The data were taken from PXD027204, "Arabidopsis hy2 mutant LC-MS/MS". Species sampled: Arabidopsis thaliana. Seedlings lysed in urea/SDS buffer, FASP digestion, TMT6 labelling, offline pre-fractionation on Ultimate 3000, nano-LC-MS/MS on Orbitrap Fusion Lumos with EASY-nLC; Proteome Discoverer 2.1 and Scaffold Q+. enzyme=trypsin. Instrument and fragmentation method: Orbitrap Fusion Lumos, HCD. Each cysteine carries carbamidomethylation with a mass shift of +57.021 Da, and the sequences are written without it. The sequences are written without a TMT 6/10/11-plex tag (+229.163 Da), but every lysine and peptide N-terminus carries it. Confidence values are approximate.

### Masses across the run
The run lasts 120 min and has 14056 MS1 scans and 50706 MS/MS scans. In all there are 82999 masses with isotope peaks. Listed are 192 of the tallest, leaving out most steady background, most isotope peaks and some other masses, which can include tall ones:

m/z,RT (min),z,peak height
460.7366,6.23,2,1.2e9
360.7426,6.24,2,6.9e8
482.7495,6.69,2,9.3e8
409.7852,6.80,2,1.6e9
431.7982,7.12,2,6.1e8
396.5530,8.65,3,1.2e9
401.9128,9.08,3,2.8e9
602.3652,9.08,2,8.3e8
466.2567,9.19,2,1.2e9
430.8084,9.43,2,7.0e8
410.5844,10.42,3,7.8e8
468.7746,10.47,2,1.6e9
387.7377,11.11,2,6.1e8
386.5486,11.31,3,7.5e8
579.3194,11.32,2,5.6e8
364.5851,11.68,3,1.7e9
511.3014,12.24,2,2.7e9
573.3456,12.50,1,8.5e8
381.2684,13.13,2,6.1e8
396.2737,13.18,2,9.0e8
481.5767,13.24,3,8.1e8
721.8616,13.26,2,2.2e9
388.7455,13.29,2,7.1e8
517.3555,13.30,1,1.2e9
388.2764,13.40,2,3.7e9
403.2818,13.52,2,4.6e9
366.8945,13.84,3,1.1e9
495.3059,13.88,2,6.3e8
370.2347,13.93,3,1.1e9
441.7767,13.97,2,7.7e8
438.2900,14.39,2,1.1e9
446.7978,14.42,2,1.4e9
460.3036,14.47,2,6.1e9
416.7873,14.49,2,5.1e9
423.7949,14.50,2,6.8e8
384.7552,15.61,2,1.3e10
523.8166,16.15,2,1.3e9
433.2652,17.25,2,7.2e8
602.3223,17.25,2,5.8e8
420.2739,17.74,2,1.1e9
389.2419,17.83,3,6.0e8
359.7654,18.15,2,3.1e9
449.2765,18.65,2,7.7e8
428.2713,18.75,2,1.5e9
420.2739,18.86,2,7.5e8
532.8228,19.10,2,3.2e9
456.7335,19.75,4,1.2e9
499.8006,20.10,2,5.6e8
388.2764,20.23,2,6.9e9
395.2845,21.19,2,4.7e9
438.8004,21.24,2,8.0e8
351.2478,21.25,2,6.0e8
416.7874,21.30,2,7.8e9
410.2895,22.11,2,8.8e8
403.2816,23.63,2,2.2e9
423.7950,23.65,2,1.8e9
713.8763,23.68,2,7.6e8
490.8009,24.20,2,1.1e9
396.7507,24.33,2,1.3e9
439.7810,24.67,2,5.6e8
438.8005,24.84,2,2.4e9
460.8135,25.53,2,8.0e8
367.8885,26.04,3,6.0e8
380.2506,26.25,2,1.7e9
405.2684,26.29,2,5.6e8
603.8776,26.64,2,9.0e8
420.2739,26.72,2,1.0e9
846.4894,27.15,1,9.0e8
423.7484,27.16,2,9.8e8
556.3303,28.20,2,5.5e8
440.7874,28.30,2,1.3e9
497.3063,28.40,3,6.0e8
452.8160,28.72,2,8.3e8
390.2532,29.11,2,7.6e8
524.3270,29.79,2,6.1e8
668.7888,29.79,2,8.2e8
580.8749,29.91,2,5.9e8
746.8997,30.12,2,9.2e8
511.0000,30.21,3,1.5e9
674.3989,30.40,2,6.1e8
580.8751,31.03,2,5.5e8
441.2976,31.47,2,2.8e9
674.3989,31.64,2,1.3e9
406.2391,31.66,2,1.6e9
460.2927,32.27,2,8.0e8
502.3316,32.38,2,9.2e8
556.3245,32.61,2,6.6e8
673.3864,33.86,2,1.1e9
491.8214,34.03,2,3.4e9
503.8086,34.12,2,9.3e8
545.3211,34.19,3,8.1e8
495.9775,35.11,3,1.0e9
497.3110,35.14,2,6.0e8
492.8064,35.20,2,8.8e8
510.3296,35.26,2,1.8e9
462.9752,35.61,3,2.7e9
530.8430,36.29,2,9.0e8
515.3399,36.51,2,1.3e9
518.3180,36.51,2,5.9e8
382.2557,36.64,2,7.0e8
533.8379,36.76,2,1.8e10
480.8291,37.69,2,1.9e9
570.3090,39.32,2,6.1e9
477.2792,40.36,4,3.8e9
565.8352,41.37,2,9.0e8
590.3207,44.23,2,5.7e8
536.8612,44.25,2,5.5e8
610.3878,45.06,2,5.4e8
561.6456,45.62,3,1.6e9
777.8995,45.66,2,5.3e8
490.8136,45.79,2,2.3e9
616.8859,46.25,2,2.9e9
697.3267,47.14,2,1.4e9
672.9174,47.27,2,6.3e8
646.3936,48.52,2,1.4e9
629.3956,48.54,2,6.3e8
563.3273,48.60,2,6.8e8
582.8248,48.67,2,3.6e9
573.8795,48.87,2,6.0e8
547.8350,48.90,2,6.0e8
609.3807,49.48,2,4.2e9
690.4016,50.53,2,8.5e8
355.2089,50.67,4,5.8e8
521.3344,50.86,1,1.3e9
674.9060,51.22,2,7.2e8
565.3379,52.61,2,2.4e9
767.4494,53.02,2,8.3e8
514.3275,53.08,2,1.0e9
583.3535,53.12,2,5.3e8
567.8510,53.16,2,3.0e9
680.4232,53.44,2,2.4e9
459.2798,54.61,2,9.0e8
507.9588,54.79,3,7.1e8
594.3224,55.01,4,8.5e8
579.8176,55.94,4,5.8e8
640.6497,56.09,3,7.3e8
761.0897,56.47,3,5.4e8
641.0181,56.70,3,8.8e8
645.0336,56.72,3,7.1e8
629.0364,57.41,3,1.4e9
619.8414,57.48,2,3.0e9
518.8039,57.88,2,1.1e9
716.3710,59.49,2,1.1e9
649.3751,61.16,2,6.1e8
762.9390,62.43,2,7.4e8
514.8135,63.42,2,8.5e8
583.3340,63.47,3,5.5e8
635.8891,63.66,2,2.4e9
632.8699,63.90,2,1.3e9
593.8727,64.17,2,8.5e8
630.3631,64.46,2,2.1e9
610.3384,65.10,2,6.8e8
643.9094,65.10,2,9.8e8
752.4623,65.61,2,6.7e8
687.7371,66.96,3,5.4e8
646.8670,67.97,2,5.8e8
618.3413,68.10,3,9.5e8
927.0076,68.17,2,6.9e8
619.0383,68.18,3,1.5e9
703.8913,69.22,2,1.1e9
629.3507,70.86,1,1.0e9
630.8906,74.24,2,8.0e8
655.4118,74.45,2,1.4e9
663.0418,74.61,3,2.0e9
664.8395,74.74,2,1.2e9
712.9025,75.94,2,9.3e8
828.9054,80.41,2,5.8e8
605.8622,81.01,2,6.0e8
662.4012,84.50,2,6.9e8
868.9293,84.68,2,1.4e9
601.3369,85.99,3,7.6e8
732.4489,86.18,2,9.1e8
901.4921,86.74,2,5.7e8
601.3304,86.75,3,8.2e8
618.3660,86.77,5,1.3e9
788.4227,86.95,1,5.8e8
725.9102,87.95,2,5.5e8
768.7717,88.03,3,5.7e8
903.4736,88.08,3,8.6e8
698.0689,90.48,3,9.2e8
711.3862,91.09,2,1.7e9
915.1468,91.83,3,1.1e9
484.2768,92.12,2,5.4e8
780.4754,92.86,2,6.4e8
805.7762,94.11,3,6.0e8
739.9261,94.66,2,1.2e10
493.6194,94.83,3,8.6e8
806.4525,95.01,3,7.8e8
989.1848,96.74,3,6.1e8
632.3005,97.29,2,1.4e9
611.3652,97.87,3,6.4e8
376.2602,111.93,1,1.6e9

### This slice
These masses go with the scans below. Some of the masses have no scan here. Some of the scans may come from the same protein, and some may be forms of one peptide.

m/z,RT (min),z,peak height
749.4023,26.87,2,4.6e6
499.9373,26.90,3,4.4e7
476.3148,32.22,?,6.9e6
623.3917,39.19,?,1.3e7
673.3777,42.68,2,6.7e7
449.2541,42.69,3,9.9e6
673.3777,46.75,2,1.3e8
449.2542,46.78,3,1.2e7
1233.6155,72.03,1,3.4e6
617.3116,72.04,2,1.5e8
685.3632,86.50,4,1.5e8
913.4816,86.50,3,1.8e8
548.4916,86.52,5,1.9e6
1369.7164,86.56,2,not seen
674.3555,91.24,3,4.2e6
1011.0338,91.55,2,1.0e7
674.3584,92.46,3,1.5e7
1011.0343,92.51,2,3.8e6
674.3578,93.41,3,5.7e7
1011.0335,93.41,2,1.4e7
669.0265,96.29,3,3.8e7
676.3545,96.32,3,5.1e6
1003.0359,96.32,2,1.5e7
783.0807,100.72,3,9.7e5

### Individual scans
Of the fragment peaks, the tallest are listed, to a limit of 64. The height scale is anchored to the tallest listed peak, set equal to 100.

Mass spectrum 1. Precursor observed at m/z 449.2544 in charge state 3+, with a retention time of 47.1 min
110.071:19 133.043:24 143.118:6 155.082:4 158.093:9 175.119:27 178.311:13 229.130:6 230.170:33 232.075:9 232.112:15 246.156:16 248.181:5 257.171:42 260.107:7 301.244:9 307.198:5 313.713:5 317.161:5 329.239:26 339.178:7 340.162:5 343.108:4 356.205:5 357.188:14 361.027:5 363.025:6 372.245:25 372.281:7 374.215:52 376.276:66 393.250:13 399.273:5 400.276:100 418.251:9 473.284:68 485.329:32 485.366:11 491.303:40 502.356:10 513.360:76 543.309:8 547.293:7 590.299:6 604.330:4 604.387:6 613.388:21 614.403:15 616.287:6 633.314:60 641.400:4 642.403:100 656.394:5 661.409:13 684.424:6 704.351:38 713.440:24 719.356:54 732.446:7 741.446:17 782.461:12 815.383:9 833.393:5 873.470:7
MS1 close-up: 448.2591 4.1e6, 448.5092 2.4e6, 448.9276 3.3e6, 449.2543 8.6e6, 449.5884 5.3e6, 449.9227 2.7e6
Assignment: VALEACVQAR - 99%
Protein: Ribulose bisphosphate carboxylase large chain (rbcL, O03042)
Labelled peaks:
110.071 19 ?
133.043 24 imm C(cam)
143.118 6 ?
155.082 4 ?
158.093 9 y1-NH3
175.119 27 y1
178.311 13 ?
229.130 6 y2-NH3
230.170 33 tag ion
232.075 9 int(AC)
232.112 15 int(CV-CO)
246.156 16 y2
248.181 5 ?
257.171 42 ?
260.107 7 int(CV)
301.244 9 a1
307.198 5 ?
313.713 5 ?
317.161 5 y5++
329.239 26 b1
339.178 7 ?
340.162 5 ?
343.108 4 ?
356.205 5 y3-H2O
357.188 14 y3-NH3
361.027 5 ?
363.025 6 ?
372.245 25 ?
372.281 7 a2
374.215 52 y3
376.276 66 ?
393.250 13 ?
399.273 5 ?
400.276 100 b2
418.251 9 ?
473.284 68 y4
485.329 32 ?
485.366 11 a3
491.303 40 ?
502.356 10 ?
513.360 76 b3
543.309 8 ?
547.293 7 ?
590.299 6 ?
604.330 4 ?
604.387 6 ?
613.388 21 ?
614.403 15 ?
616.287 6 y5-NH3
633.314 60 y5
641.400 4 ?
642.403 100 b4
656.394 5 ?
661.409 13 ?
684.424 6 ?
704.351 38 y6
713.440 24 b5
719.356 54 ?
732.446 7 ?
741.446 17 ?
782.461 12 ?
815.383 9 y7-H2O
833.393 5 y7
873.470 7 b6
Apparently also in the isolation window: AALQAGIDK [z=3] - 372.245 b2 | 376.276 y1 | 485.329 b3 | 491.303 y2 | 604.387 y3 | 613.388 b4 | 661.409 y4 | 684.424 b5 | 732.446 y5 | 741.446 b6

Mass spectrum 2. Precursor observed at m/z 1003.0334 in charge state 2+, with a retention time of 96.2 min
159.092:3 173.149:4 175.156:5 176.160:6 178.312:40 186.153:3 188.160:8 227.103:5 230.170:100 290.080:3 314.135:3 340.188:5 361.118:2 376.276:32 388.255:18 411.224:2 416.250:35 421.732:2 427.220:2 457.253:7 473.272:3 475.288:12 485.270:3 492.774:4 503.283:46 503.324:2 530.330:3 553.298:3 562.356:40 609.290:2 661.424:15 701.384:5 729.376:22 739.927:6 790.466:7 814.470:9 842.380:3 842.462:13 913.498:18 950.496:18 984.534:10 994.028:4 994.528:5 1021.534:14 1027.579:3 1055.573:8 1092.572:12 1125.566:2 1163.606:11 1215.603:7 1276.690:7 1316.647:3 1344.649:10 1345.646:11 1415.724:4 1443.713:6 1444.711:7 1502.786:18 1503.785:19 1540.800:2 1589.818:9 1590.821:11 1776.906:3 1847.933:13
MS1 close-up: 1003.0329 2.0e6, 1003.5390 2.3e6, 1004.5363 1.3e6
Assignment: WSPELAAACEVWK - 99%
Protein: Ribulose bisphosphate carboxylase large chain (rbcL, O03042)
Labelled peaks:
159.092 3 imm W
173.149 4 ?
175.156 5 ?
176.160 6 ?
178.312 40 ?
186.153 3 ?
188.160 8 ?
227.103 5 int(PE)
230.170 100 tag ion
290.080 3 int(CE)
314.135 3 int(SPE)
340.188 5 int(PEL)
361.118 2 int(ACE)
376.276 32 y1
388.255 18 a1
411.224 2 int(PELA)
416.250 35 b1
421.732 2 ?
427.220 2 int(SPEL)
457.253 7 ?
473.272 3 ?
475.288 12 a2
485.270 3 b2-H2O
492.774 4 ?
503.283 46 b2
503.324 2 ?
530.330 3 ?
553.298 3 int(PELAAA)
562.356 40 y2
609.290 2 ?
661.424 15 y3
701.384 5 a4
729.376 22 b4
739.927 6 ?
790.466 7 y4
814.470 9 a5
842.380 3 ?
842.462 13 b5
913.498 18 b6
950.496 18 y5
984.534 10 b7
994.028 4 precursor-H2O++
994.528 5 precursor-NH3++
1021.534 14 y6
1027.579 3 a8
1055.573 8 b8
1092.572 12 y7
1125.566 2 ?
1163.606 11 y8
1215.603 7 b9
1276.690 7 y9
1316.647 3 a10
1344.649 10 b10
1345.646 11 b10 M+1
1415.724 4 a11
1443.713 6 b11
1444.711 7 b11 M+1
1502.786 18 y11
1503.785 19 y11 M+1
1540.800 2 ?
1589.818 9 y12
1590.821 11 y12 M+1
1776.906 3 ?
1847.933 13 ?

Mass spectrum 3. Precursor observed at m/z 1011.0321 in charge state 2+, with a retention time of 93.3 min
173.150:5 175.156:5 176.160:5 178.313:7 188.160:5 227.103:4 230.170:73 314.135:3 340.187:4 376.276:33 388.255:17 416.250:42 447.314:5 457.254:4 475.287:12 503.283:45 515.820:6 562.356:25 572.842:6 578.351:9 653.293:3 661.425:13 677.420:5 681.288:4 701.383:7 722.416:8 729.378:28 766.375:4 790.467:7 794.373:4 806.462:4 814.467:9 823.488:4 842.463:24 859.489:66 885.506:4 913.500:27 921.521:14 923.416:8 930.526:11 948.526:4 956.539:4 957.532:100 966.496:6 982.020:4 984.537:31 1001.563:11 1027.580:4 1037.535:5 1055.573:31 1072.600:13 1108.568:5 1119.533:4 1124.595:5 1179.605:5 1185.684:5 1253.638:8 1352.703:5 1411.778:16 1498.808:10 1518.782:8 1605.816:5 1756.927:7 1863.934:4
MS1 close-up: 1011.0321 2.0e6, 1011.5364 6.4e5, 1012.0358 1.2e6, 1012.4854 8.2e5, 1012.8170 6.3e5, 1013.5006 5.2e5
Compared with scan 2, the neutral mass is about 16.00 Da heavier. The peaks in common include scan 2's b1, b2, b4, b5, b6, b7, b8 and y1. Shifted by that mass: scan 2's y2 to 578.351, y3 to 677.420, y4 to 806.462, y5 to 966.496, y6 to 1037.535.
Assignment: WSPELAAACEVW[+15.9949]K - 55% or anything else - 45%
Protein: Ribulose bisphosphate carboxylase large chain (rbcL, O03042), if the peptide is right
Labelled peaks:
173.150 5 ?
175.156 5 ?
176.160 5 ?
178.313 7 ?
188.160 5 ?
227.103 4 ?
230.170 73 tag ion
314.135 3 int(SPE)
340.187 4 int(PEL)
376.276 33 y1
388.255 17 a1
416.250 42 b1
447.314 5 ?
457.254 4 ?
475.287 12 a2
503.283 45 b2
515.820 6 ?
562.356 25 ?
572.842 6 ?
578.351 9 y2
653.293 3 ?
661.425 13 ?
677.420 5 y3
681.288 4 ?
701.383 7 a4
722.416 8 ?
729.378 28 b4
766.375 4 ?
790.467 7 ?
794.373 4 ?
806.462 4 y4
814.467 9 a5
823.488 4 ?
842.463 24 b5
859.489 66 ?
885.506 4 a6
913.500 27 b6
921.521 14 ?
923.416 8 ?
930.526 11 ?
948.526 4 ?
956.539 4 a7
957.532 100 ?
966.496 6 y5
982.020 4 ?
984.537 31 b7
1001.563 11 ?
1027.580 4 a8
1037.535 5 y6
1055.573 31 b8
1072.600 13 ?
1108.568 5 y7
1119.533 4 ?
1124.595 5 ?
1179.605 5 y8
1185.684 5 ?
1253.638 8 ?
1352.703 5 ?
1411.778 16 ?
1498.808 10 ?
1518.782 8 y11
1605.816 5 y12
1756.927 7 ?
1863.934 4 ?

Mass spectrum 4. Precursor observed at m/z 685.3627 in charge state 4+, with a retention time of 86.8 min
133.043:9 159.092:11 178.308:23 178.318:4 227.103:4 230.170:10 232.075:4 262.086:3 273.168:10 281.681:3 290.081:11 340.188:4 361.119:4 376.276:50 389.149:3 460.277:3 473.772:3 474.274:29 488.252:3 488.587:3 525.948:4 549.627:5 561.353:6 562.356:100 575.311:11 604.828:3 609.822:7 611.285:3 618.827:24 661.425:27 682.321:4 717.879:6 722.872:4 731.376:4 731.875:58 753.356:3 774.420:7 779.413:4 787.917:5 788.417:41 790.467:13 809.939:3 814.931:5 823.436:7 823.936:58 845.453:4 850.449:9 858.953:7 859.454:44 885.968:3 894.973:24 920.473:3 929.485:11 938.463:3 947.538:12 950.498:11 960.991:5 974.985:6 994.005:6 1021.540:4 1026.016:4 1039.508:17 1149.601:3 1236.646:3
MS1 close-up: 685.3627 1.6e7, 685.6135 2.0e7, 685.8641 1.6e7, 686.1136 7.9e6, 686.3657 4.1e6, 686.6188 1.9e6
Relative to scan 2, the neutral mass is about 733.37 Da heavier. Recurring here: that scan's y1, y2, y3, y4, y5 and y6. Moved by the same mass: scan 2's b2 to 1236.646 (b6 here).
Assignment: EACKW[+15.9949]SPELAAACEVWK - 90%
Protein: Ribulose bisphosphate carboxylase large chain (rbcL, O03042)
Labelled peaks:
133.043 9 imm C(cam)
159.092 11 imm W
178.308 23 ?
178.318 4 ?
227.103 4 int(PE)
230.170 10 tag ion
232.075 4 int(AC)
262.086 3 int(CE-CO)
273.168 10 y2-NH3++
281.681 3 y2++
290.081 11 int(CE)
340.188 4 int(PEL)
361.119 4 int(ACE)
376.276 50 y1
389.149 3 int(CEV)
460.277 3 ?
473.772 3 ?
474.274 29 b4++
488.252 3 ?
488.587 3 ?
525.948 4 ?
549.627 5 ?
561.353 6 ?
562.356 100 y2
575.311 11 b5++
604.828 3 ?
609.822 7 b6-H2O++
611.285 3 ?
618.827 24 b6++
661.425 27 y3
682.321 4 ?
717.879 6 ?
722.872 4 b8-H2O++
731.376 4 ?
731.875 58 b8++
753.356 3 ?
774.420 7 ?
779.413 4 b9-H2O++
787.917 5 ?
788.417 41 b9++
790.467 13 y4
809.939 3 ?
814.931 5 b10-H2O++
823.436 7 ?
823.936 58 b10++
845.453 4 ?
850.449 9 b11-H2O++
858.953 7 ?
859.454 44 b11++
885.968 3 b12-H2O++
894.973 24 b12++
920.473 3 ?
929.485 11 ?
938.463 3 ?
947.538 12 b4
950.498 11 y5
960.991 5 ?
974.985 6 b13++
994.005 6 ?
1021.540 4 y6
1026.016 4 ?
1039.508 17 b14++
1149.601 3 ?
1236.646 3 b6

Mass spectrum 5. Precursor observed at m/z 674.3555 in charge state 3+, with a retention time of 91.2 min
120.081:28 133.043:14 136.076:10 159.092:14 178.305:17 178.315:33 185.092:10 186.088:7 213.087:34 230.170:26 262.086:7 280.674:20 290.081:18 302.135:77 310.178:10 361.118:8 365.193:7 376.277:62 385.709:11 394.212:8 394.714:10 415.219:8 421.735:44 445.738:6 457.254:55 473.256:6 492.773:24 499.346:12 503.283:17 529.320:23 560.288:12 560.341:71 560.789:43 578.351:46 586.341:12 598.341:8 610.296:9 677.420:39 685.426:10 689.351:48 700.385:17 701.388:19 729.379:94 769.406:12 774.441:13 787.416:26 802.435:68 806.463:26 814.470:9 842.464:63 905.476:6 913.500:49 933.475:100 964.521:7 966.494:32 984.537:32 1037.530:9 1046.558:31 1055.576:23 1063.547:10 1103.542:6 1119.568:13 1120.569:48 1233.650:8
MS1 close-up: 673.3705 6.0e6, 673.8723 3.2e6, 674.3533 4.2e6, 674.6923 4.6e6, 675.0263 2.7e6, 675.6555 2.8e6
Against scan 2, this peptide measures about 15.99 Da heavier. The peaks in common include scan 2's b2, b4, b5, b6, b7, b8 and y1. Moved by the same mass: scan 2's y2 to 578.351, y3 to 677.420, y4 to 806.463, y5 to 966.494, y6 to 1037.530.
Assignment: WSPELAAACEVW[+15.9949]K - 90%
Protein: Ribulose bisphosphate carboxylase large chain (rbcL, O03042)
Labelled peaks:
120.081 28 ?
133.043 14 imm C(cam)
136.076 10 ?
159.092 14 imm W
178.305 17 ?
178.315 33 ?
185.092 10 ?
186.088 7 ?
213.087 34 ?
230.170 26 tag ion
262.086 7 ?
280.674 20 ?
290.081 18 ?
302.135 77 ?
310.178 10 ?
361.118 8 int(ACE)
365.193 7 ?
376.277 62 y1
385.709 11 ?
394.212 8 ?
394.714 10 ?
415.219 8 ?
421.735 44 ?
445.738 6 ?
457.254 55 ?
473.256 6 ?
492.773 24 ?
499.346 12 ?
503.283 17 b2
529.320 23 ?
560.288 12 ?
560.341 71 y2-H2O
560.789 43 ?
578.351 46 y2
586.341 12 ?
598.341 8 ?
610.296 9 ?
677.420 39 y3
685.426 10 ?
689.351 48 ?
700.385 17 ?
701.388 19 a4
729.379 94 b4
769.406 12 ?
774.441 13 ?
787.416 26 ?
802.435 68 ?
806.463 26 y4
814.470 9 a5
842.464 63 b5
905.476 6 ?
913.500 49 b6
933.475 100 ?
964.521 7 ?
966.494 32 y5
984.537 32 b7
1037.530 9 y6
1046.558 31 ?
1055.576 23 b8
1063.547 10 ?
1103.542 6 ?
1119.568 13 ?
1120.569 48 ?
1233.650 8 ?

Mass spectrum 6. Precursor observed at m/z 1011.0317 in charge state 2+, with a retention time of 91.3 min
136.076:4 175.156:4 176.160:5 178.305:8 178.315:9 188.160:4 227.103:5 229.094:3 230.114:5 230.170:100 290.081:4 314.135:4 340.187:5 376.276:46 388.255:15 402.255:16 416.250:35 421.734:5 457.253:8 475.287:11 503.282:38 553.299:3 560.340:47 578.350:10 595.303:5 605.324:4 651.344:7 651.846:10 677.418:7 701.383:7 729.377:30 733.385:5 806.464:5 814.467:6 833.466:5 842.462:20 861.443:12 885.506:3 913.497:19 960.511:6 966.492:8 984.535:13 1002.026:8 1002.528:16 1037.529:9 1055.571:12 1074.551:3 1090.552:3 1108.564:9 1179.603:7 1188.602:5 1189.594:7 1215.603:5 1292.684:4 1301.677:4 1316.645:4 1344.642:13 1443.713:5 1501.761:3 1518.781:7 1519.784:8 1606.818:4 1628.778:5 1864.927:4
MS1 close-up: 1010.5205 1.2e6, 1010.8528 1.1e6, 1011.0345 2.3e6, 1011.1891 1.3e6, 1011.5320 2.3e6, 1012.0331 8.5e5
Same neutral mass as scan 5, in a different charge state and at about the same time. Shared peaks include that scan's b7, b8, y1, y2, y3, y4, y5 and y6.
Assignment: WSPELAAACEVW[+15.9949]K - 90%
Protein: Ribulose bisphosphate carboxylase large chain (rbcL, O03042)
Labelled peaks:
136.076 4 ?
175.156 4 ?
176.160 5 ?
178.305 8 ?
178.315 9 ?
188.160 4 ?
227.103 5 int(PE)
229.094 3 ?
230.114 5 ?
230.170 100 tag ion
290.081 4 int(CE)
314.135 4 int(SPE)
340.187 5 int(PEL)
376.276 46 y1
388.255 15 a1
402.255 16 ?
416.250 35 b1
421.734 5 ?
457.253 8 ?
475.287 11 a2
503.282 38 b2
553.299 3 int(PELAAA)
560.340 47 y2-H2O
578.350 10 y2
595.303 5 ?
605.324 4 ?
651.344 7 ?
651.846 10 ?
677.418 7 y3
701.383 7 a4
729.377 30 b4
733.385 5 ?
806.464 5 y4
814.467 6 a5
833.466 5 ?
842.462 20 b5
861.443 12 ?
885.506 3 a6
913.497 19 b6
960.511 6 ?
966.492 8 y5
984.535 13 b7
1002.026 8 precursor-H2O++
1002.528 16 precursor-NH3++
1037.529 9 y6
1055.571 12 b8
1074.551 3 ?
1090.552 3 y7-H2O
1108.564 9 y7
1179.603 7 y8
1188.602 5 ?
1189.594 7 ?
1215.603 5 b9
1292.684 4 y9
1301.677 4 ?
1316.645 4 a10
1344.642 13 b10
1443.713 5 b11
1501.761 3 y11-NH3
1518.781 7 y11
1519.784 8 y11 M+1
1606.818 4 ?
1628.778 5 ?
1864.927 4 ?

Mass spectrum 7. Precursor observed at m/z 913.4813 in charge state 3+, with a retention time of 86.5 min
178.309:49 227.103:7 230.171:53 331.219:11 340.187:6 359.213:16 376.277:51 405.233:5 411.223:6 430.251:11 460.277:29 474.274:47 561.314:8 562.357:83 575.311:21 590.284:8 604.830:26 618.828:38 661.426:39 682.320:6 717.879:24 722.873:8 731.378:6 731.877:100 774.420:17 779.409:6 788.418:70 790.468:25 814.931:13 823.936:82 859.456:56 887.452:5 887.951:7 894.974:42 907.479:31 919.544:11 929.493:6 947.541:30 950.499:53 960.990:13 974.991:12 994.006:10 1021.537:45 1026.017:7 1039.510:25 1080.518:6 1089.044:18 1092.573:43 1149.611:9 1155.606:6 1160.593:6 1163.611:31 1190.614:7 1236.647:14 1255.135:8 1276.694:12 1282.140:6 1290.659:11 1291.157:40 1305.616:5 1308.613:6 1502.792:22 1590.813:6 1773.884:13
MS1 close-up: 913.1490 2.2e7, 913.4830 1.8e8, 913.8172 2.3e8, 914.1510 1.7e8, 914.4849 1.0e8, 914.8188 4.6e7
Same neutral mass as scan 4, at another charge and at about the same time. Shared peaks include that scan's b13++, b14++, y1, y2, y3, y4, y5 and y6.
Assignment: EACKW[+15.9949]SPELAAACEVWK - 90%
Protein: Ribulose bisphosphate carboxylase large chain (rbcL, O03042)
Labelled peaks:
178.309 49 ?
227.103 7 int(PE)
230.171 53 tag ion
331.219 11 y3++
340.187 6 int(PEL)
359.213 16 b1
376.277 51 y1
405.233 5 ?
411.223 6 int(PELA)
430.251 11 b2
460.277 29 ?
474.274 47 b4++
561.314 8 ?
562.357 83 y2
575.311 21 b5++
590.284 8 b3
604.830 26 ?
618.828 38 b6++
661.426 39 y3
682.320 6 ?
717.879 24 ?
722.873 8 b8-H2O++
731.378 6 ?
731.877 100 b8++
774.420 17 ?
779.409 6 b9-H2O++
788.418 70 b9++
790.468 25 y4
814.931 13 b10-H2O++
823.936 82 b10++
859.456 56 b11++
887.452 5 y13-H2O++
887.951 7 y13-H2O++ M+1
894.974 42 b12++
907.479 31 precursor-H2O+++
919.544 11 a4
929.493 6 ?
947.541 30 b4
950.499 53 y5
960.990 13 ?
974.991 12 b13++
994.006 10 ?
1021.537 45 y6
1026.017 7 ?
1039.510 25 b14++
1080.518 6 ?
1089.044 18 b15++
1092.573 43 y7
1149.611 9 b5
1155.606 6 ?
1160.593 6 ?
1163.611 31 y8
1190.614 7 y16++
1236.647 14 b6
1255.135 8 ?
1276.694 12 y9
1282.140 6 ?
1290.659 11 ?
1291.157 40 ?
1305.616 5 ?
1308.613 6 ?
1502.792 22 y11
1590.813 6 ?
1773.884 13 y13-H2O

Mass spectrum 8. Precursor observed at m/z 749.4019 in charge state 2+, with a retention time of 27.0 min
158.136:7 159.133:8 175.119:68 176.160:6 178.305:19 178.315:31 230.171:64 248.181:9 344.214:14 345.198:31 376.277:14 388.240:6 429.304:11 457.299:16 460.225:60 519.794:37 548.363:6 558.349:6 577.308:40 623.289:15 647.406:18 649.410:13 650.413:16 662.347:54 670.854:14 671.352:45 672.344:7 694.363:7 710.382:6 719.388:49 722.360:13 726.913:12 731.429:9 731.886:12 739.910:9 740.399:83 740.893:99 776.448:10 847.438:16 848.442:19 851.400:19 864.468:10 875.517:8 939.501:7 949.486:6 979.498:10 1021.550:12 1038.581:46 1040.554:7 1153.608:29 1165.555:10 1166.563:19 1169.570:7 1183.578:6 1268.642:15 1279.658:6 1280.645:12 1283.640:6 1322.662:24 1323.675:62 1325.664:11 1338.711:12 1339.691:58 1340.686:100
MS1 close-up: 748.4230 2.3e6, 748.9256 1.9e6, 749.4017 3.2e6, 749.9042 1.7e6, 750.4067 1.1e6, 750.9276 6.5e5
Assignment: DDYVEKDR - 98%
Protein: Ribulose bisphosphate carboxylase large chain (rbcL, O03042)
Labelled peaks:
158.136 7 ?
159.133 8 ?
175.119 68 y1
176.160 6 ?
178.305 19 ?
178.315 31 ?
230.171 64 tag ion
248.181 9 ?
344.214 14 ?
345.198 31 b1
376.277 14 ?
388.240 6 ?
429.304 11 ?
457.299 16 ?
460.225 60 b2
519.794 37 y6++
548.363 6 ?
558.349 6 ?
577.308 40 y7++
623.289 15 b3
647.406 18 y3
649.410 13 ?
650.413 16 ?
662.347 54 b7++
670.854 14 ?
671.352 45 ?
672.344 7 ?
694.363 7 a4
710.382 6 ?
719.388 49 ?
722.360 13 b4
726.913 12 ?
731.429 9 ?
731.886 12 ?
739.910 9 ?
740.399 83 precursor-H2O++
740.893 99 precursor-NH3++
776.448 10 y4
847.438 16 ?
848.442 19 ?
851.400 19 b5
864.468 10 ?
875.517 8 y5
939.501 7 ?
949.486 6 ?
979.498 10 ?
1021.550 12 y6-NH3
1038.581 46 y6
1040.554 7 ?
1153.608 29 y7
1165.555 10 ?
1166.563 19 ?
1169.570 7 ?
1183.578 6 ?
1268.642 15 ?
1279.658 6 ?
1280.645 12 ?
1283.640 6 ?
1322.662 24 ?
1323.675 62 ?
1325.664 11 ?
1338.711 12 ?
1339.691 58 ?
1340.686 100 ?
Apparently also in the isolation window: GGITSSDTATK [z=2] - 344.214 b2 | 376.277 y1 | 457.299 b3 | 548.363 y3 | 558.349 b4 | 649.410 y4 | 847.438 b7

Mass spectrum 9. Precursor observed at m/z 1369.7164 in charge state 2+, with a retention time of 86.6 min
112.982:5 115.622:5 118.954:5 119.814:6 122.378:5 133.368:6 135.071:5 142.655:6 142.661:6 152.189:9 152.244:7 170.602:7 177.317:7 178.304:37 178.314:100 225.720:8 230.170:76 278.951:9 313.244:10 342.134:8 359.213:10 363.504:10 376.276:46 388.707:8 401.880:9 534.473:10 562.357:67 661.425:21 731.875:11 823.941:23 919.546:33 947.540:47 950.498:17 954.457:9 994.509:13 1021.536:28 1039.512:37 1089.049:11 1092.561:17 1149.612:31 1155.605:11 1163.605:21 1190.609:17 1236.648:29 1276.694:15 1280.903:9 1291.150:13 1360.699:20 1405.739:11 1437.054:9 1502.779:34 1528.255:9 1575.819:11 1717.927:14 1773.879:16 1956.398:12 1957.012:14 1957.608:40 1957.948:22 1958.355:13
The same neutral mass as scan 4, in a different charge state and at about the same time. Recurring here: scan 4's b8++, b10++, b14++, y1, y2, y3, y5 and y6.
Assignment: EACKW[+15.9949]SPELAAACEVWK - 90%
Protein: Ribulose bisphosphate carboxylase large chain (rbcL, O03042)
Labelled peaks:
112.982 5 ?
115.622 5 ?
118.954 5 ?
119.814 6 ?
122.378 5 ?
133.368 6 ?
135.071 5 ?
142.655 6 ?
142.661 6 ?
152.189 9 ?
152.244 7 ?
170.602 7 ?
177.317 7 ?
178.304 37 ?
178.314 100 ?
225.720 8 ?
230.170 76 tag ion
278.951 9 ?
313.244 10 ?
342.134 8 ?
359.213 10 b1
363.504 10 ?
376.276 46 y1
388.707 8 ?
401.880 9 ?
534.473 10 ?
562.357 67 y2
661.425 21 y3
731.875 11 b8++
823.941 23 b10++
919.546 33 a4
947.540 47 b4
950.498 17 y5
954.457 9 ?
994.509 13 ?
1021.536 28 y6
1039.512 37 b14++
1089.049 11 b15++
1092.561 17 y7
1149.612 31 b5
1155.605 11 ?
1163.605 21 y8
1190.609 17 y16++
1236.648 29 b6
1276.694 15 y9
1280.903 9 ?
1291.150 13 ?
1360.699 20 precursor-H2O++
1405.739 11 y10
1437.054 9 ?
1502.779 34 y11
1528.255 9 ?
1575.819 11 b9
1717.927 14 ?
1773.879 16 y13-H2O
1956.398 12 ?
1957.012 14 ?
1957.608 40 ?
1957.948 22 ?
1958.355 13 ?

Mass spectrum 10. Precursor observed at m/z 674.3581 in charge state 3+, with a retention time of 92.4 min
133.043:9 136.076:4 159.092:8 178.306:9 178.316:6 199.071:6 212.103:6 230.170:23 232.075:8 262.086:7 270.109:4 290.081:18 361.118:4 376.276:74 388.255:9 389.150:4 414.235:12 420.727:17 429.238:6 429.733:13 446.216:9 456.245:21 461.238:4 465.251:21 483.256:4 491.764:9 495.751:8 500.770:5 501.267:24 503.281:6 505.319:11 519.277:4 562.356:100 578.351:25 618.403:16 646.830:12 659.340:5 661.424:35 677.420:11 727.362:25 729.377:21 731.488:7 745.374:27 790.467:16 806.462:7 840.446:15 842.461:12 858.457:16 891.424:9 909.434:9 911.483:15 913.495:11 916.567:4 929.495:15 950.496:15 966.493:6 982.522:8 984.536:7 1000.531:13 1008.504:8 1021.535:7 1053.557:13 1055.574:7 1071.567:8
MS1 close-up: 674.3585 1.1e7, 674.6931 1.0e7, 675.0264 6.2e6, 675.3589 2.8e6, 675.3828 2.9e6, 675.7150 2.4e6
Against scan 2, this peptide measures about 16.00 Da heavier. Shared peaks include scan 2's y1, y2, y3, y4, y5 and y6. Shifted by that mass: scan 2's b2 to 519.277, b4 to 745.374, b5 to 858.457, b6 to 929.495, b7 to 1000.531.
Assignment: W[+15.9949]SPELAAACEVWK - 75% or anything else - 25%
Protein: Ribulose bisphosphate carboxylase large chain (rbcL, O03042), if the peptide is right
Labelled peaks:
133.043 9 imm C(cam)
136.076 4 ?
159.092 8 imm W
178.306 9 ?
178.316 6 ?
199.071 6 ?
212.103 6 ?
230.170 23 tag ion
232.075 8 int(AC)
262.086 7 int(CE-CO)
270.109 4 ?
290.081 18 int(CE)
361.118 4 int(ACE)
376.276 74 y1
388.255 9 ?
389.150 4 int(CEV)
414.235 12 ?
420.727 17 ?
429.238 6 ?
429.733 13 ?
446.216 9 ?
456.245 21 ?
461.238 4 ?
465.251 21 ?
483.256 4 ?
491.764 9 ?
495.751 8 ?
500.770 5 ?
501.267 24 b2-H2O
503.281 6 ?
505.319 11 ?
519.277 4 b2
562.356 100 y2
578.351 25 ?
618.403 16 ?
646.830 12 ?
659.340 5 ?
661.424 35 y3
677.420 11 ?
727.362 25 b4-H2O
729.377 21 ?
731.488 7 ?
745.374 27 b4
790.467 16 y4
806.462 7 ?
840.446 15 b5-H2O
842.461 12 ?
858.457 16 b5
891.424 9 ?
909.434 9 ?
911.483 15 b6-H2O
913.495 11 ?
916.567 4 ?
929.495 15 b6
950.496 15 y5
966.493 6 ?
982.522 8 b7-H2O
984.536 7 ?
1000.531 13 b7
1008.504 8 ?
1021.535 7 y6
1053.557 13 b8-H2O
1055.574 7 ?
1071.567 8 b8

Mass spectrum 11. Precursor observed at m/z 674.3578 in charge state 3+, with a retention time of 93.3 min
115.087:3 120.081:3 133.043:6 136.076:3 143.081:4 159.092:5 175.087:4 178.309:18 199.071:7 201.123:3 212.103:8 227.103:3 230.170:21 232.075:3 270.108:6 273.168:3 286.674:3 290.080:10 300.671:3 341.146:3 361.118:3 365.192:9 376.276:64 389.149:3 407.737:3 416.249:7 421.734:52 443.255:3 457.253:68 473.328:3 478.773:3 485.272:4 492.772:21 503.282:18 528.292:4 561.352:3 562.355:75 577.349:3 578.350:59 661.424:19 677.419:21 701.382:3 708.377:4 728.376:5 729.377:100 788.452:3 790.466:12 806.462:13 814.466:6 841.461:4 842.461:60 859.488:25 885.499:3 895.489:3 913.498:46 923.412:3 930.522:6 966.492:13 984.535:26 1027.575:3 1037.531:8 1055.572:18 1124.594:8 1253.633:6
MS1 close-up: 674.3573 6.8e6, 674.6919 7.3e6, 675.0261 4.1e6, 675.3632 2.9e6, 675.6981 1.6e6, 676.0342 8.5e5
Same neutral mass as scan 6, at another charge, but 2 min later. Shared peaks include scan 6's b7, b8, y1, y2, y3, y4, y5 and y6.
Assignment: WSPELAAACEVW[+15.9949]K - 70% or anything else - 30%
Protein: Ribulose bisphosphate carboxylase large chain (rbcL, O03042), if the peptide is right
Labelled peaks:
115.087 3 int(AA-CO)
120.081 3 ?
133.043 6 imm C(cam)
136.076 3 ?
143.081 4 int(AA)
159.092 5 imm W
175.087 4 ?
178.309 18 ?
199.071 7 ?
201.123 3 ?
212.103 8 ?
227.103 3 int(PE)
230.170 21 tag ion
232.075 3 int(AC)
270.108 6 ?
273.168 3 ?
286.674 3 ?
290.080 10 int(CE)
300.671 3 ?
341.146 3 ?
361.118 3 int(ACE)
365.192 9 ?
376.276 64 y1
389.149 3 int(CEV)
407.737 3 ?
416.249 7 b1
421.734 52 ?
443.255 3 ?
457.253 68 ?
473.328 3 ?
478.773 3 ?
485.272 4 b2-H2O
492.772 21 ?
503.282 18 b2
528.292 4 ?
561.352 3 ?
562.355 75 ?
577.349 3 ?
578.350 59 y2
661.424 19 ?
677.419 21 y3
701.382 3 a4
708.377 4 ?
728.376 5 ?
729.377 100 b4
788.452 3 y4-H2O
790.466 12 ?
806.462 13 y4
814.466 6 a5
841.461 4 ?
842.461 60 b5
859.488 25 ?
885.499 3 a6
895.489 3 b6-H2O
913.498 46 b6
923.412 3 ?
930.522 6 ?
966.492 13 y5
984.535 26 b7
1027.575 3 a8
1037.531 8 y6
1055.572 18 b8
1124.594 8 ?
1253.633 6 ?

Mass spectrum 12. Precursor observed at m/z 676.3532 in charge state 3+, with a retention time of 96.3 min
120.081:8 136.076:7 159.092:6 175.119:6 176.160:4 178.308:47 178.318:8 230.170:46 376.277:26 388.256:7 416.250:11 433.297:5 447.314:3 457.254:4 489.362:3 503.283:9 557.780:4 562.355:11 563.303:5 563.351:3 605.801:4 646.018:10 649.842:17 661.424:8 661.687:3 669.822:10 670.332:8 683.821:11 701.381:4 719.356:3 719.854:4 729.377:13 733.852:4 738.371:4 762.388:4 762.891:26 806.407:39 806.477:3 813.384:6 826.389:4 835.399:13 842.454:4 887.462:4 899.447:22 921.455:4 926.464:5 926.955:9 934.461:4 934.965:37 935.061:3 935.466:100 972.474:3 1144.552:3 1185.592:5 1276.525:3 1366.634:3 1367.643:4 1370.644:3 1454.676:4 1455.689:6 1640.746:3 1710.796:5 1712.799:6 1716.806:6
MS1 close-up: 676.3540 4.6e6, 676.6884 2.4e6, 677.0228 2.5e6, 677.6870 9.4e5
Relative to scan 2, this peptide measures about 21.99 Da heavier. Recurring here: that scan's b1, b2, b4, b5, y1, y2 and y3. Shifted by that mass: that scan's b10 to 1366.634, y5 to 972.474, y8 to 1185.592.
Assignment: WSPELAAACEVWK with a sodium ion in place of a proton (+21.982 Da); the site is not settled - 90%
Protein: Ribulose bisphosphate carboxylase large chain (rbcL, O03042)
Labelled peaks:
120.081 8 ?
136.076 7 ?
159.092 6 imm W
175.119 6 ?
176.160 4 ?
178.308 47 ?
178.318 8 ?
230.170 46 tag ion
376.277 26 y1
388.256 7 a1
416.250 11 b1
433.297 5 ?
447.314 3 ?
457.254 4 ?
489.362 3 ?
503.283 9 b2
557.780 4 y7++
562.355 11 y2
563.303 5 ?
563.351 3 ?
605.801 4 ?
646.018 10 ?
649.842 17 y9++
661.424 8 y3
661.687 3 ?
669.822 10 ?
670.332 8 ?
683.821 11 ?
701.381 4 a4
719.356 3 ?
719.854 4 ?
729.377 13 b4
733.852 4 ?
738.371 4 ?
762.388 4 ?
762.891 26 y11++
806.407 39 y12++
806.477 3 ?
813.384 6 ?
826.389 4 ?
835.399 13 ?
842.454 4 b5
887.462 4 ?
899.447 22 ?
921.455 4 ?
926.464 5 ?
926.955 9 ?
934.461 4 ?
934.965 37 ?
935.061 3 ?
935.466 100 ?
972.474 3 y5
1144.552 3 ?
1185.592 5 y8
1276.525 3 ?
1366.634 3 b10
1367.643 4 b10 M+1
1370.644 3 ?
1454.676 4 ?
1455.689 6 ?
1640.746 3 ?
1710.796 5 ?
1712.799 6 ?
1716.806 6 ?

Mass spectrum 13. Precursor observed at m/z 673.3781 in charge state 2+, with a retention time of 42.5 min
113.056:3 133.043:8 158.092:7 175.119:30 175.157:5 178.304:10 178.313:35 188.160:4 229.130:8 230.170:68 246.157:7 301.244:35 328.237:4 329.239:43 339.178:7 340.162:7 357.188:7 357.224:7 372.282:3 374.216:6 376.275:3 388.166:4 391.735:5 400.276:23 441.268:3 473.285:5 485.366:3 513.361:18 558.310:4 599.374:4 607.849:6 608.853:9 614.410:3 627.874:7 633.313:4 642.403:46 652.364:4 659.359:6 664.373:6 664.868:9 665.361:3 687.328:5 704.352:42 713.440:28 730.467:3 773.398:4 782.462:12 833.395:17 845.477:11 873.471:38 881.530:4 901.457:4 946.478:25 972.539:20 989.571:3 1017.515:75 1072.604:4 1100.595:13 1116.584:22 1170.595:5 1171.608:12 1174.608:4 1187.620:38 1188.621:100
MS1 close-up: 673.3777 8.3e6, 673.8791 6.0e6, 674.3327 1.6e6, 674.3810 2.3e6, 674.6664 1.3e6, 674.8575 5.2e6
The same neutral mass as scan 1, at another charge, but 5 min earlier. Shared peaks include that scan's b6, y1, y2, y3, y4, y5, y6 and y7.
Assignment: VALEACVQAR - 99%
Protein: Ribulose bisphosphate carboxylase large chain (rbcL, O03042)
Labelled peaks:
113.056 3 ?
133.043 8 imm C(cam)
158.092 7 y1-NH3
175.119 30 y1
175.157 5 ?
178.304 10 ?
178.313 35 ?
188.160 4 ?
229.130 8 y2-NH3
230.170 68 tag ion
246.157 7 y2
301.244 35 a1
328.237 4 ?
329.239 43 b1
339.178 7 ?
340.162 7 ?
357.188 7 y3-NH3
357.224 7 ?
372.282 3 a2
374.216 6 y3
376.275 3 ?
388.166 4 int(CVQ)
391.735 5 ?
400.276 23 b2
441.268 3 ?
473.285 5 y4
485.366 3 a3
513.361 18 b3
558.310 4 ?
599.374 4 ?
607.849 6 ?
608.853 9 ?
614.410 3 a4
627.874 7 ?
633.313 4 y5
642.403 46 b4
652.364 4 ?
659.359 6 ?
664.373 6 precursor-H2O++
664.868 9 precursor-NH3++
665.361 3 ?
687.328 5 y6-NH3
704.352 42 y6
713.440 28 b5
730.467 3 ?
773.398 4 ?
782.462 12 ?
833.395 17 y7
845.477 11 a6
873.471 38 b6
881.530 4 ?
901.457 4 ?
946.478 25 y8
972.539 20 b7
989.571 3 ?
1017.515 75 y9
1072.604 4 a8
1100.595 13 b8
1116.584 22 ?
1170.595 5 ?
1171.608 12 ?
1174.608 4 ?
1187.620 38 ?
1188.621 100 ?

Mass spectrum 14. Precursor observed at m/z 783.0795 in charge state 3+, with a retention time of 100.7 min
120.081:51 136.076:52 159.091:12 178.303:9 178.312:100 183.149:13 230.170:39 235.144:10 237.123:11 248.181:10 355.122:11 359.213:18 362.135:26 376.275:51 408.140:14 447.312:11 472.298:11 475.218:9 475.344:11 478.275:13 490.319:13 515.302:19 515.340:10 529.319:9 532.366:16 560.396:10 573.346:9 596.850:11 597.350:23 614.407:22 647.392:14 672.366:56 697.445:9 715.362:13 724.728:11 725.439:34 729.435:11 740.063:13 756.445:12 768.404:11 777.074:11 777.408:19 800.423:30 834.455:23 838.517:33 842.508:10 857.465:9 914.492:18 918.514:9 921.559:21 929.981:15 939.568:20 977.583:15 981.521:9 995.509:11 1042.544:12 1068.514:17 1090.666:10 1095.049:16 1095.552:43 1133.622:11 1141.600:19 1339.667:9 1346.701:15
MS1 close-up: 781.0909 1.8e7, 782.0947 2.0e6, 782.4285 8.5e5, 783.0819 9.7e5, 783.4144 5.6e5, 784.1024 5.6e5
Assignment: EITFNFPTIDKLDGQE, carrying a sodium ion in place of a proton (+21.982 Da) at an undetermined site - 30% or anything else - 70%
Protein: Ribulose bisphosphate carboxylase large chain (rbcL, O03042), if the peptide is right
Labelled peaks:
120.081 51 imm F
136.076 52 ?
159.091 12 ?
178.303 9 ?
178.312 100 ?
183.149 13 ?
230.170 39 tag ion
235.144 10 ?
237.123 11 ?
248.181 10 ?
355.122 11 y3
359.213 18 b1
362.135 26 ?
376.275 51 ?
408.140 14 ?
447.312 11 ?
472.298 11 b2
475.218 9 ?
475.344 11 ?
478.275 13 ?
490.319 13 ?
515.302 19 ?
515.340 10 ?
529.319 9 ?
532.366 16 ?
560.396 10 ?
573.346 9 b3
596.850 11 ?
597.350 23 ?
614.407 22 ?
647.392 14 ?
672.366 56 ?
697.445 9 ?
715.362 13 ?
724.728 11 ?
725.439 34 ?
729.435 11 ?
740.063 13 ?
756.445 12 ?
768.404 11 ?
777.074 11 precursor-H2O+++
777.408 19 precursor-NH3+++
800.423 30 ?
834.455 23 b5
838.517 33 ?
842.508 10 ?
857.465 9 ?
914.492 18 ?
918.514 9 ?
921.559 21 ?
929.981 15 ?
939.568 20 ?
977.583 15 ?
981.521 9 b6
995.509 11 ?
1042.544 12 ?
1068.514 17 ?
1090.666 10 ?
1095.049 16 ?
1095.552 43 ?
1133.622 11 ?
1141.600 19 ?
1339.667 9 ?
1346.701 15 ?

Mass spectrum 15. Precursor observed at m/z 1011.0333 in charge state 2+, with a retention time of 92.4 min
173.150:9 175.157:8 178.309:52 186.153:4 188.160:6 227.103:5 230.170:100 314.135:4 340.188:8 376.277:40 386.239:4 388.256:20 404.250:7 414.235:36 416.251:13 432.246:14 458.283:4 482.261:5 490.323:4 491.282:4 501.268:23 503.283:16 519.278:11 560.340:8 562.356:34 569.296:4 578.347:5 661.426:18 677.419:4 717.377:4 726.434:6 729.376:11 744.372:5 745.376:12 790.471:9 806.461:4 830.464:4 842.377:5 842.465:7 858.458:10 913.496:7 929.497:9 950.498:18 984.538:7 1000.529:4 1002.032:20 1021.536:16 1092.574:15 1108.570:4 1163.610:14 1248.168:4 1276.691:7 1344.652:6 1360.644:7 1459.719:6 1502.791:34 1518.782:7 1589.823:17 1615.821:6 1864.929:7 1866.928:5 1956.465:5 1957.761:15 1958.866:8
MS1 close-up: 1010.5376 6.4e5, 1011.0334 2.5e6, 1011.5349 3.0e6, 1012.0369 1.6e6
Against scan 2, this peptide measures about 16.00 Da heavier. Shared peaks include that scan's y4, y5, y6, y7, y8, y9, y11 and y12. Shifted by that mass: scan 2's b1 to 432.246, b2 to 519.278, b4 to 745.376, b5 to 858.458, b6 to 929.497.
Assignment: W[+15.9949]SPELAAACEVWK - 90%
Protein: Ribulose bisphosphate carboxylase large chain (rbcL, O03042)
Labelled peaks:
173.150 9 ?
175.157 8 ?
178.309 52 ?
186.153 4 ?
188.160 6 ?
227.103 5 int(PE)
230.170 100 tag ion
314.135 4 int(SPE)
340.188 8 int(PEL)
376.277 40 y1
386.239 4 ?
388.256 20 ?
404.250 7 a1
414.235 36 ?
416.251 13 ?
432.246 14 b1
458.283 4 ?
482.261 5 int(PELAA)
490.323 4 ?
491.282 4 a2
501.268 23 b2-H2O
503.283 16 ?
519.278 11 b2
560.340 8 ?
562.356 34 y2
569.296 4 ?
578.347 5 ?
661.426 18 y3
677.419 4 ?
717.377 4 a4
726.434 6 ?
729.376 11 ?
744.372 5 ?
745.376 12 b4
790.471 9 y4
806.461 4 ?
830.464 4 a5
842.377 5 ?
842.465 7 ?
858.458 10 b5
913.496 7 ?
929.497 9 b6
950.498 18 y5
984.538 7 ?
1000.529 4 b7
1002.032 20 precursor-H2O++
1021.536 16 y6
1092.574 15 y7
1108.570 4 ?
1163.610 14 y8
1248.168 4 ?
1276.691 7 y9
1344.652 6 ?
1360.644 7 b10
1459.719 6 b11
1502.791 34 y11
1518.782 7 ?
1589.823 17 y12
1615.821 6 ?
1864.929 7 ?
1866.928 5 ?
1956.465 5 ?
1957.761 15 ?
1958.866 8 ?

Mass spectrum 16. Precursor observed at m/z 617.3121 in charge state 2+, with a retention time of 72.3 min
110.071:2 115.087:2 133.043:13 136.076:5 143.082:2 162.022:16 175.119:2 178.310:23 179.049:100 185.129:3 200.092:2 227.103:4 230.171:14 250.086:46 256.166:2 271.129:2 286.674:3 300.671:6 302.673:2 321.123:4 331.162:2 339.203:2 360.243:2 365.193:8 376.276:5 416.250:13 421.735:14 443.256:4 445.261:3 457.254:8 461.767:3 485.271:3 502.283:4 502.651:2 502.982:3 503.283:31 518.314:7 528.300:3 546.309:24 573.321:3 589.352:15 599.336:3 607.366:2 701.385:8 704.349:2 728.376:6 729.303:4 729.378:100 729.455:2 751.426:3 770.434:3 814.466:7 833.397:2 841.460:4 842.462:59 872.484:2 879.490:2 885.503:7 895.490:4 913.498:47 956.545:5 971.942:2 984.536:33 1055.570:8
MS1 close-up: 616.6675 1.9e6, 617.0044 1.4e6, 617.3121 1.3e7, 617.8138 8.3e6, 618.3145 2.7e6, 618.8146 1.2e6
Compared with scan 2, this peptide measures about 771.44 Da lighter. The peaks in common include scan 2's b1, b2, b4, b5, b6, b7 and b8. Moved by the same mass: scan 2's y5 to 179.049 (y1 here), y6 to 250.086 (y2 here), y7 to 321.123 (y3 here).
Assignment: WSPELAAAC - 99%
Protein: Ribulose bisphosphate carboxylase large chain (rbcL, O03042)
Labelled peaks:
110.071 2 ?
115.087 2 int(AA-CO)
133.043 13 imm C(cam)
136.076 5 ?
143.082 2 int(AA)
162.022 16 ?
175.119 2 ?
178.310 23 ?
179.049 100 y1
185.129 3 int(LA)
200.092 2 ?
227.103 4 int(PE)
230.171 14 tag ion
250.086 46 y2
256.166 2 int(LAA)
271.129 2 ?
286.674 3 ?
300.671 6 ?
302.673 2 ?
321.123 4 y3
331.162 2 ?
339.203 2 ?
360.243 2 ?
365.193 8 ?
376.276 5 ?
416.250 13 b1
421.735 14 ?
443.256 4 ?
445.261 3 ?
457.254 8 ?
461.767 3 ?
485.271 3 b2-H2O
502.283 4 ?
502.651 2 ?
502.982 3 ?
503.283 31 b2
518.314 7 ?
528.300 3 ?
546.309 24 ?
573.321 3 ?
589.352 15 ?
599.336 3 ?
607.366 2 ?
701.385 8 a4
704.349 2 ?
728.376 6 ?
729.303 4 ?
729.378 100 b4
729.455 2 ?
751.426 3 ?
770.434 3 ?
814.466 7 a5
833.397 2 ?
841.460 4 ?
842.462 59 b5
872.484 2 ?
879.490 2 ?
885.503 7 a6
895.490 4 b6-H2O
913.498 47 b6
956.545 5 a7
971.942 2 ?
984.536 33 b7
1055.570 8 b8

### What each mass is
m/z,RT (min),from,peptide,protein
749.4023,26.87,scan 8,DDYVEKDR,rbcL
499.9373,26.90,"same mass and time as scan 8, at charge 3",DDYVEKDR,rbcL
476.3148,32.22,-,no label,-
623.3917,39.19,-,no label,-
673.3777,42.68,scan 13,VALEACVQAR,rbcL
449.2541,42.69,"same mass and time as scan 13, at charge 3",VALEACVQAR,rbcL
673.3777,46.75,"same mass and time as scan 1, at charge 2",VALEACVQAR,rbcL
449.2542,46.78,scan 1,VALEACVQAR,rbcL
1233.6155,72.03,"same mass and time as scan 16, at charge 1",WSPELAAAC,rbcL
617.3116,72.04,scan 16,WSPELAAAC,rbcL
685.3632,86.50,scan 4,EACKW[+15.9949]SPELAAACEVWK,rbcL
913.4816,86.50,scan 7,EACKW[+15.9949]SPELAAACEVWK,rbcL
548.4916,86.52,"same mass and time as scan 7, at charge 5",EACKW[+15.9949]SPELAAACEVWK,rbcL
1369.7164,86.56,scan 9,EACKW[+15.9949]SPELAAACEVWK,rbcL
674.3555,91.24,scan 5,WSPELAAACEVW[+15.9949]K,rbcL
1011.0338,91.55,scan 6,WSPELAAACEVW[+15.9949]K,rbcL
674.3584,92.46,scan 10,W[+15.9949]SPELAAACEVWK (uncertain),"rbcL, if the peptide is right"
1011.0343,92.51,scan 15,W[+15.9949]SPELAAACEVWK,rbcL
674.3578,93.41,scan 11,WSPELAAACEVW[+15.9949]K (uncertain),"rbcL, if the peptide is right"
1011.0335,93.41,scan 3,WSPELAAACEVW[+15.9949]K (uncertain),"rbcL, if the peptide is right"
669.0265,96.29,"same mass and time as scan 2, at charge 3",WSPELAAACEVWK,rbcL
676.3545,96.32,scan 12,"WSPELAAACEVWK and a sodium ion in place of a proton (+21.982 Da), position not fixed by the fragments",rbcL
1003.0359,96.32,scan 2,WSPELAAACEVWK,rbcL
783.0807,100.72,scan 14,EITFNFPTIDKLDGQE with a sodium ion in place of a proton (+21.982 Da) (unlocalised) (only a guess),"rbcL, if the peptide is right"

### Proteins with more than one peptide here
- Scans 1, 2, 4, 5, 6, 7, 8, 9, 12, 13, 15 and 16: 5 peptides of Ribulose bisphosphate carboxylase large chain (rbcL, O03042). These scans cover residues 351-358, 422-431 and 447-463 of its 479 residues. Scans 3, 10, 11 and 14 may belong here too.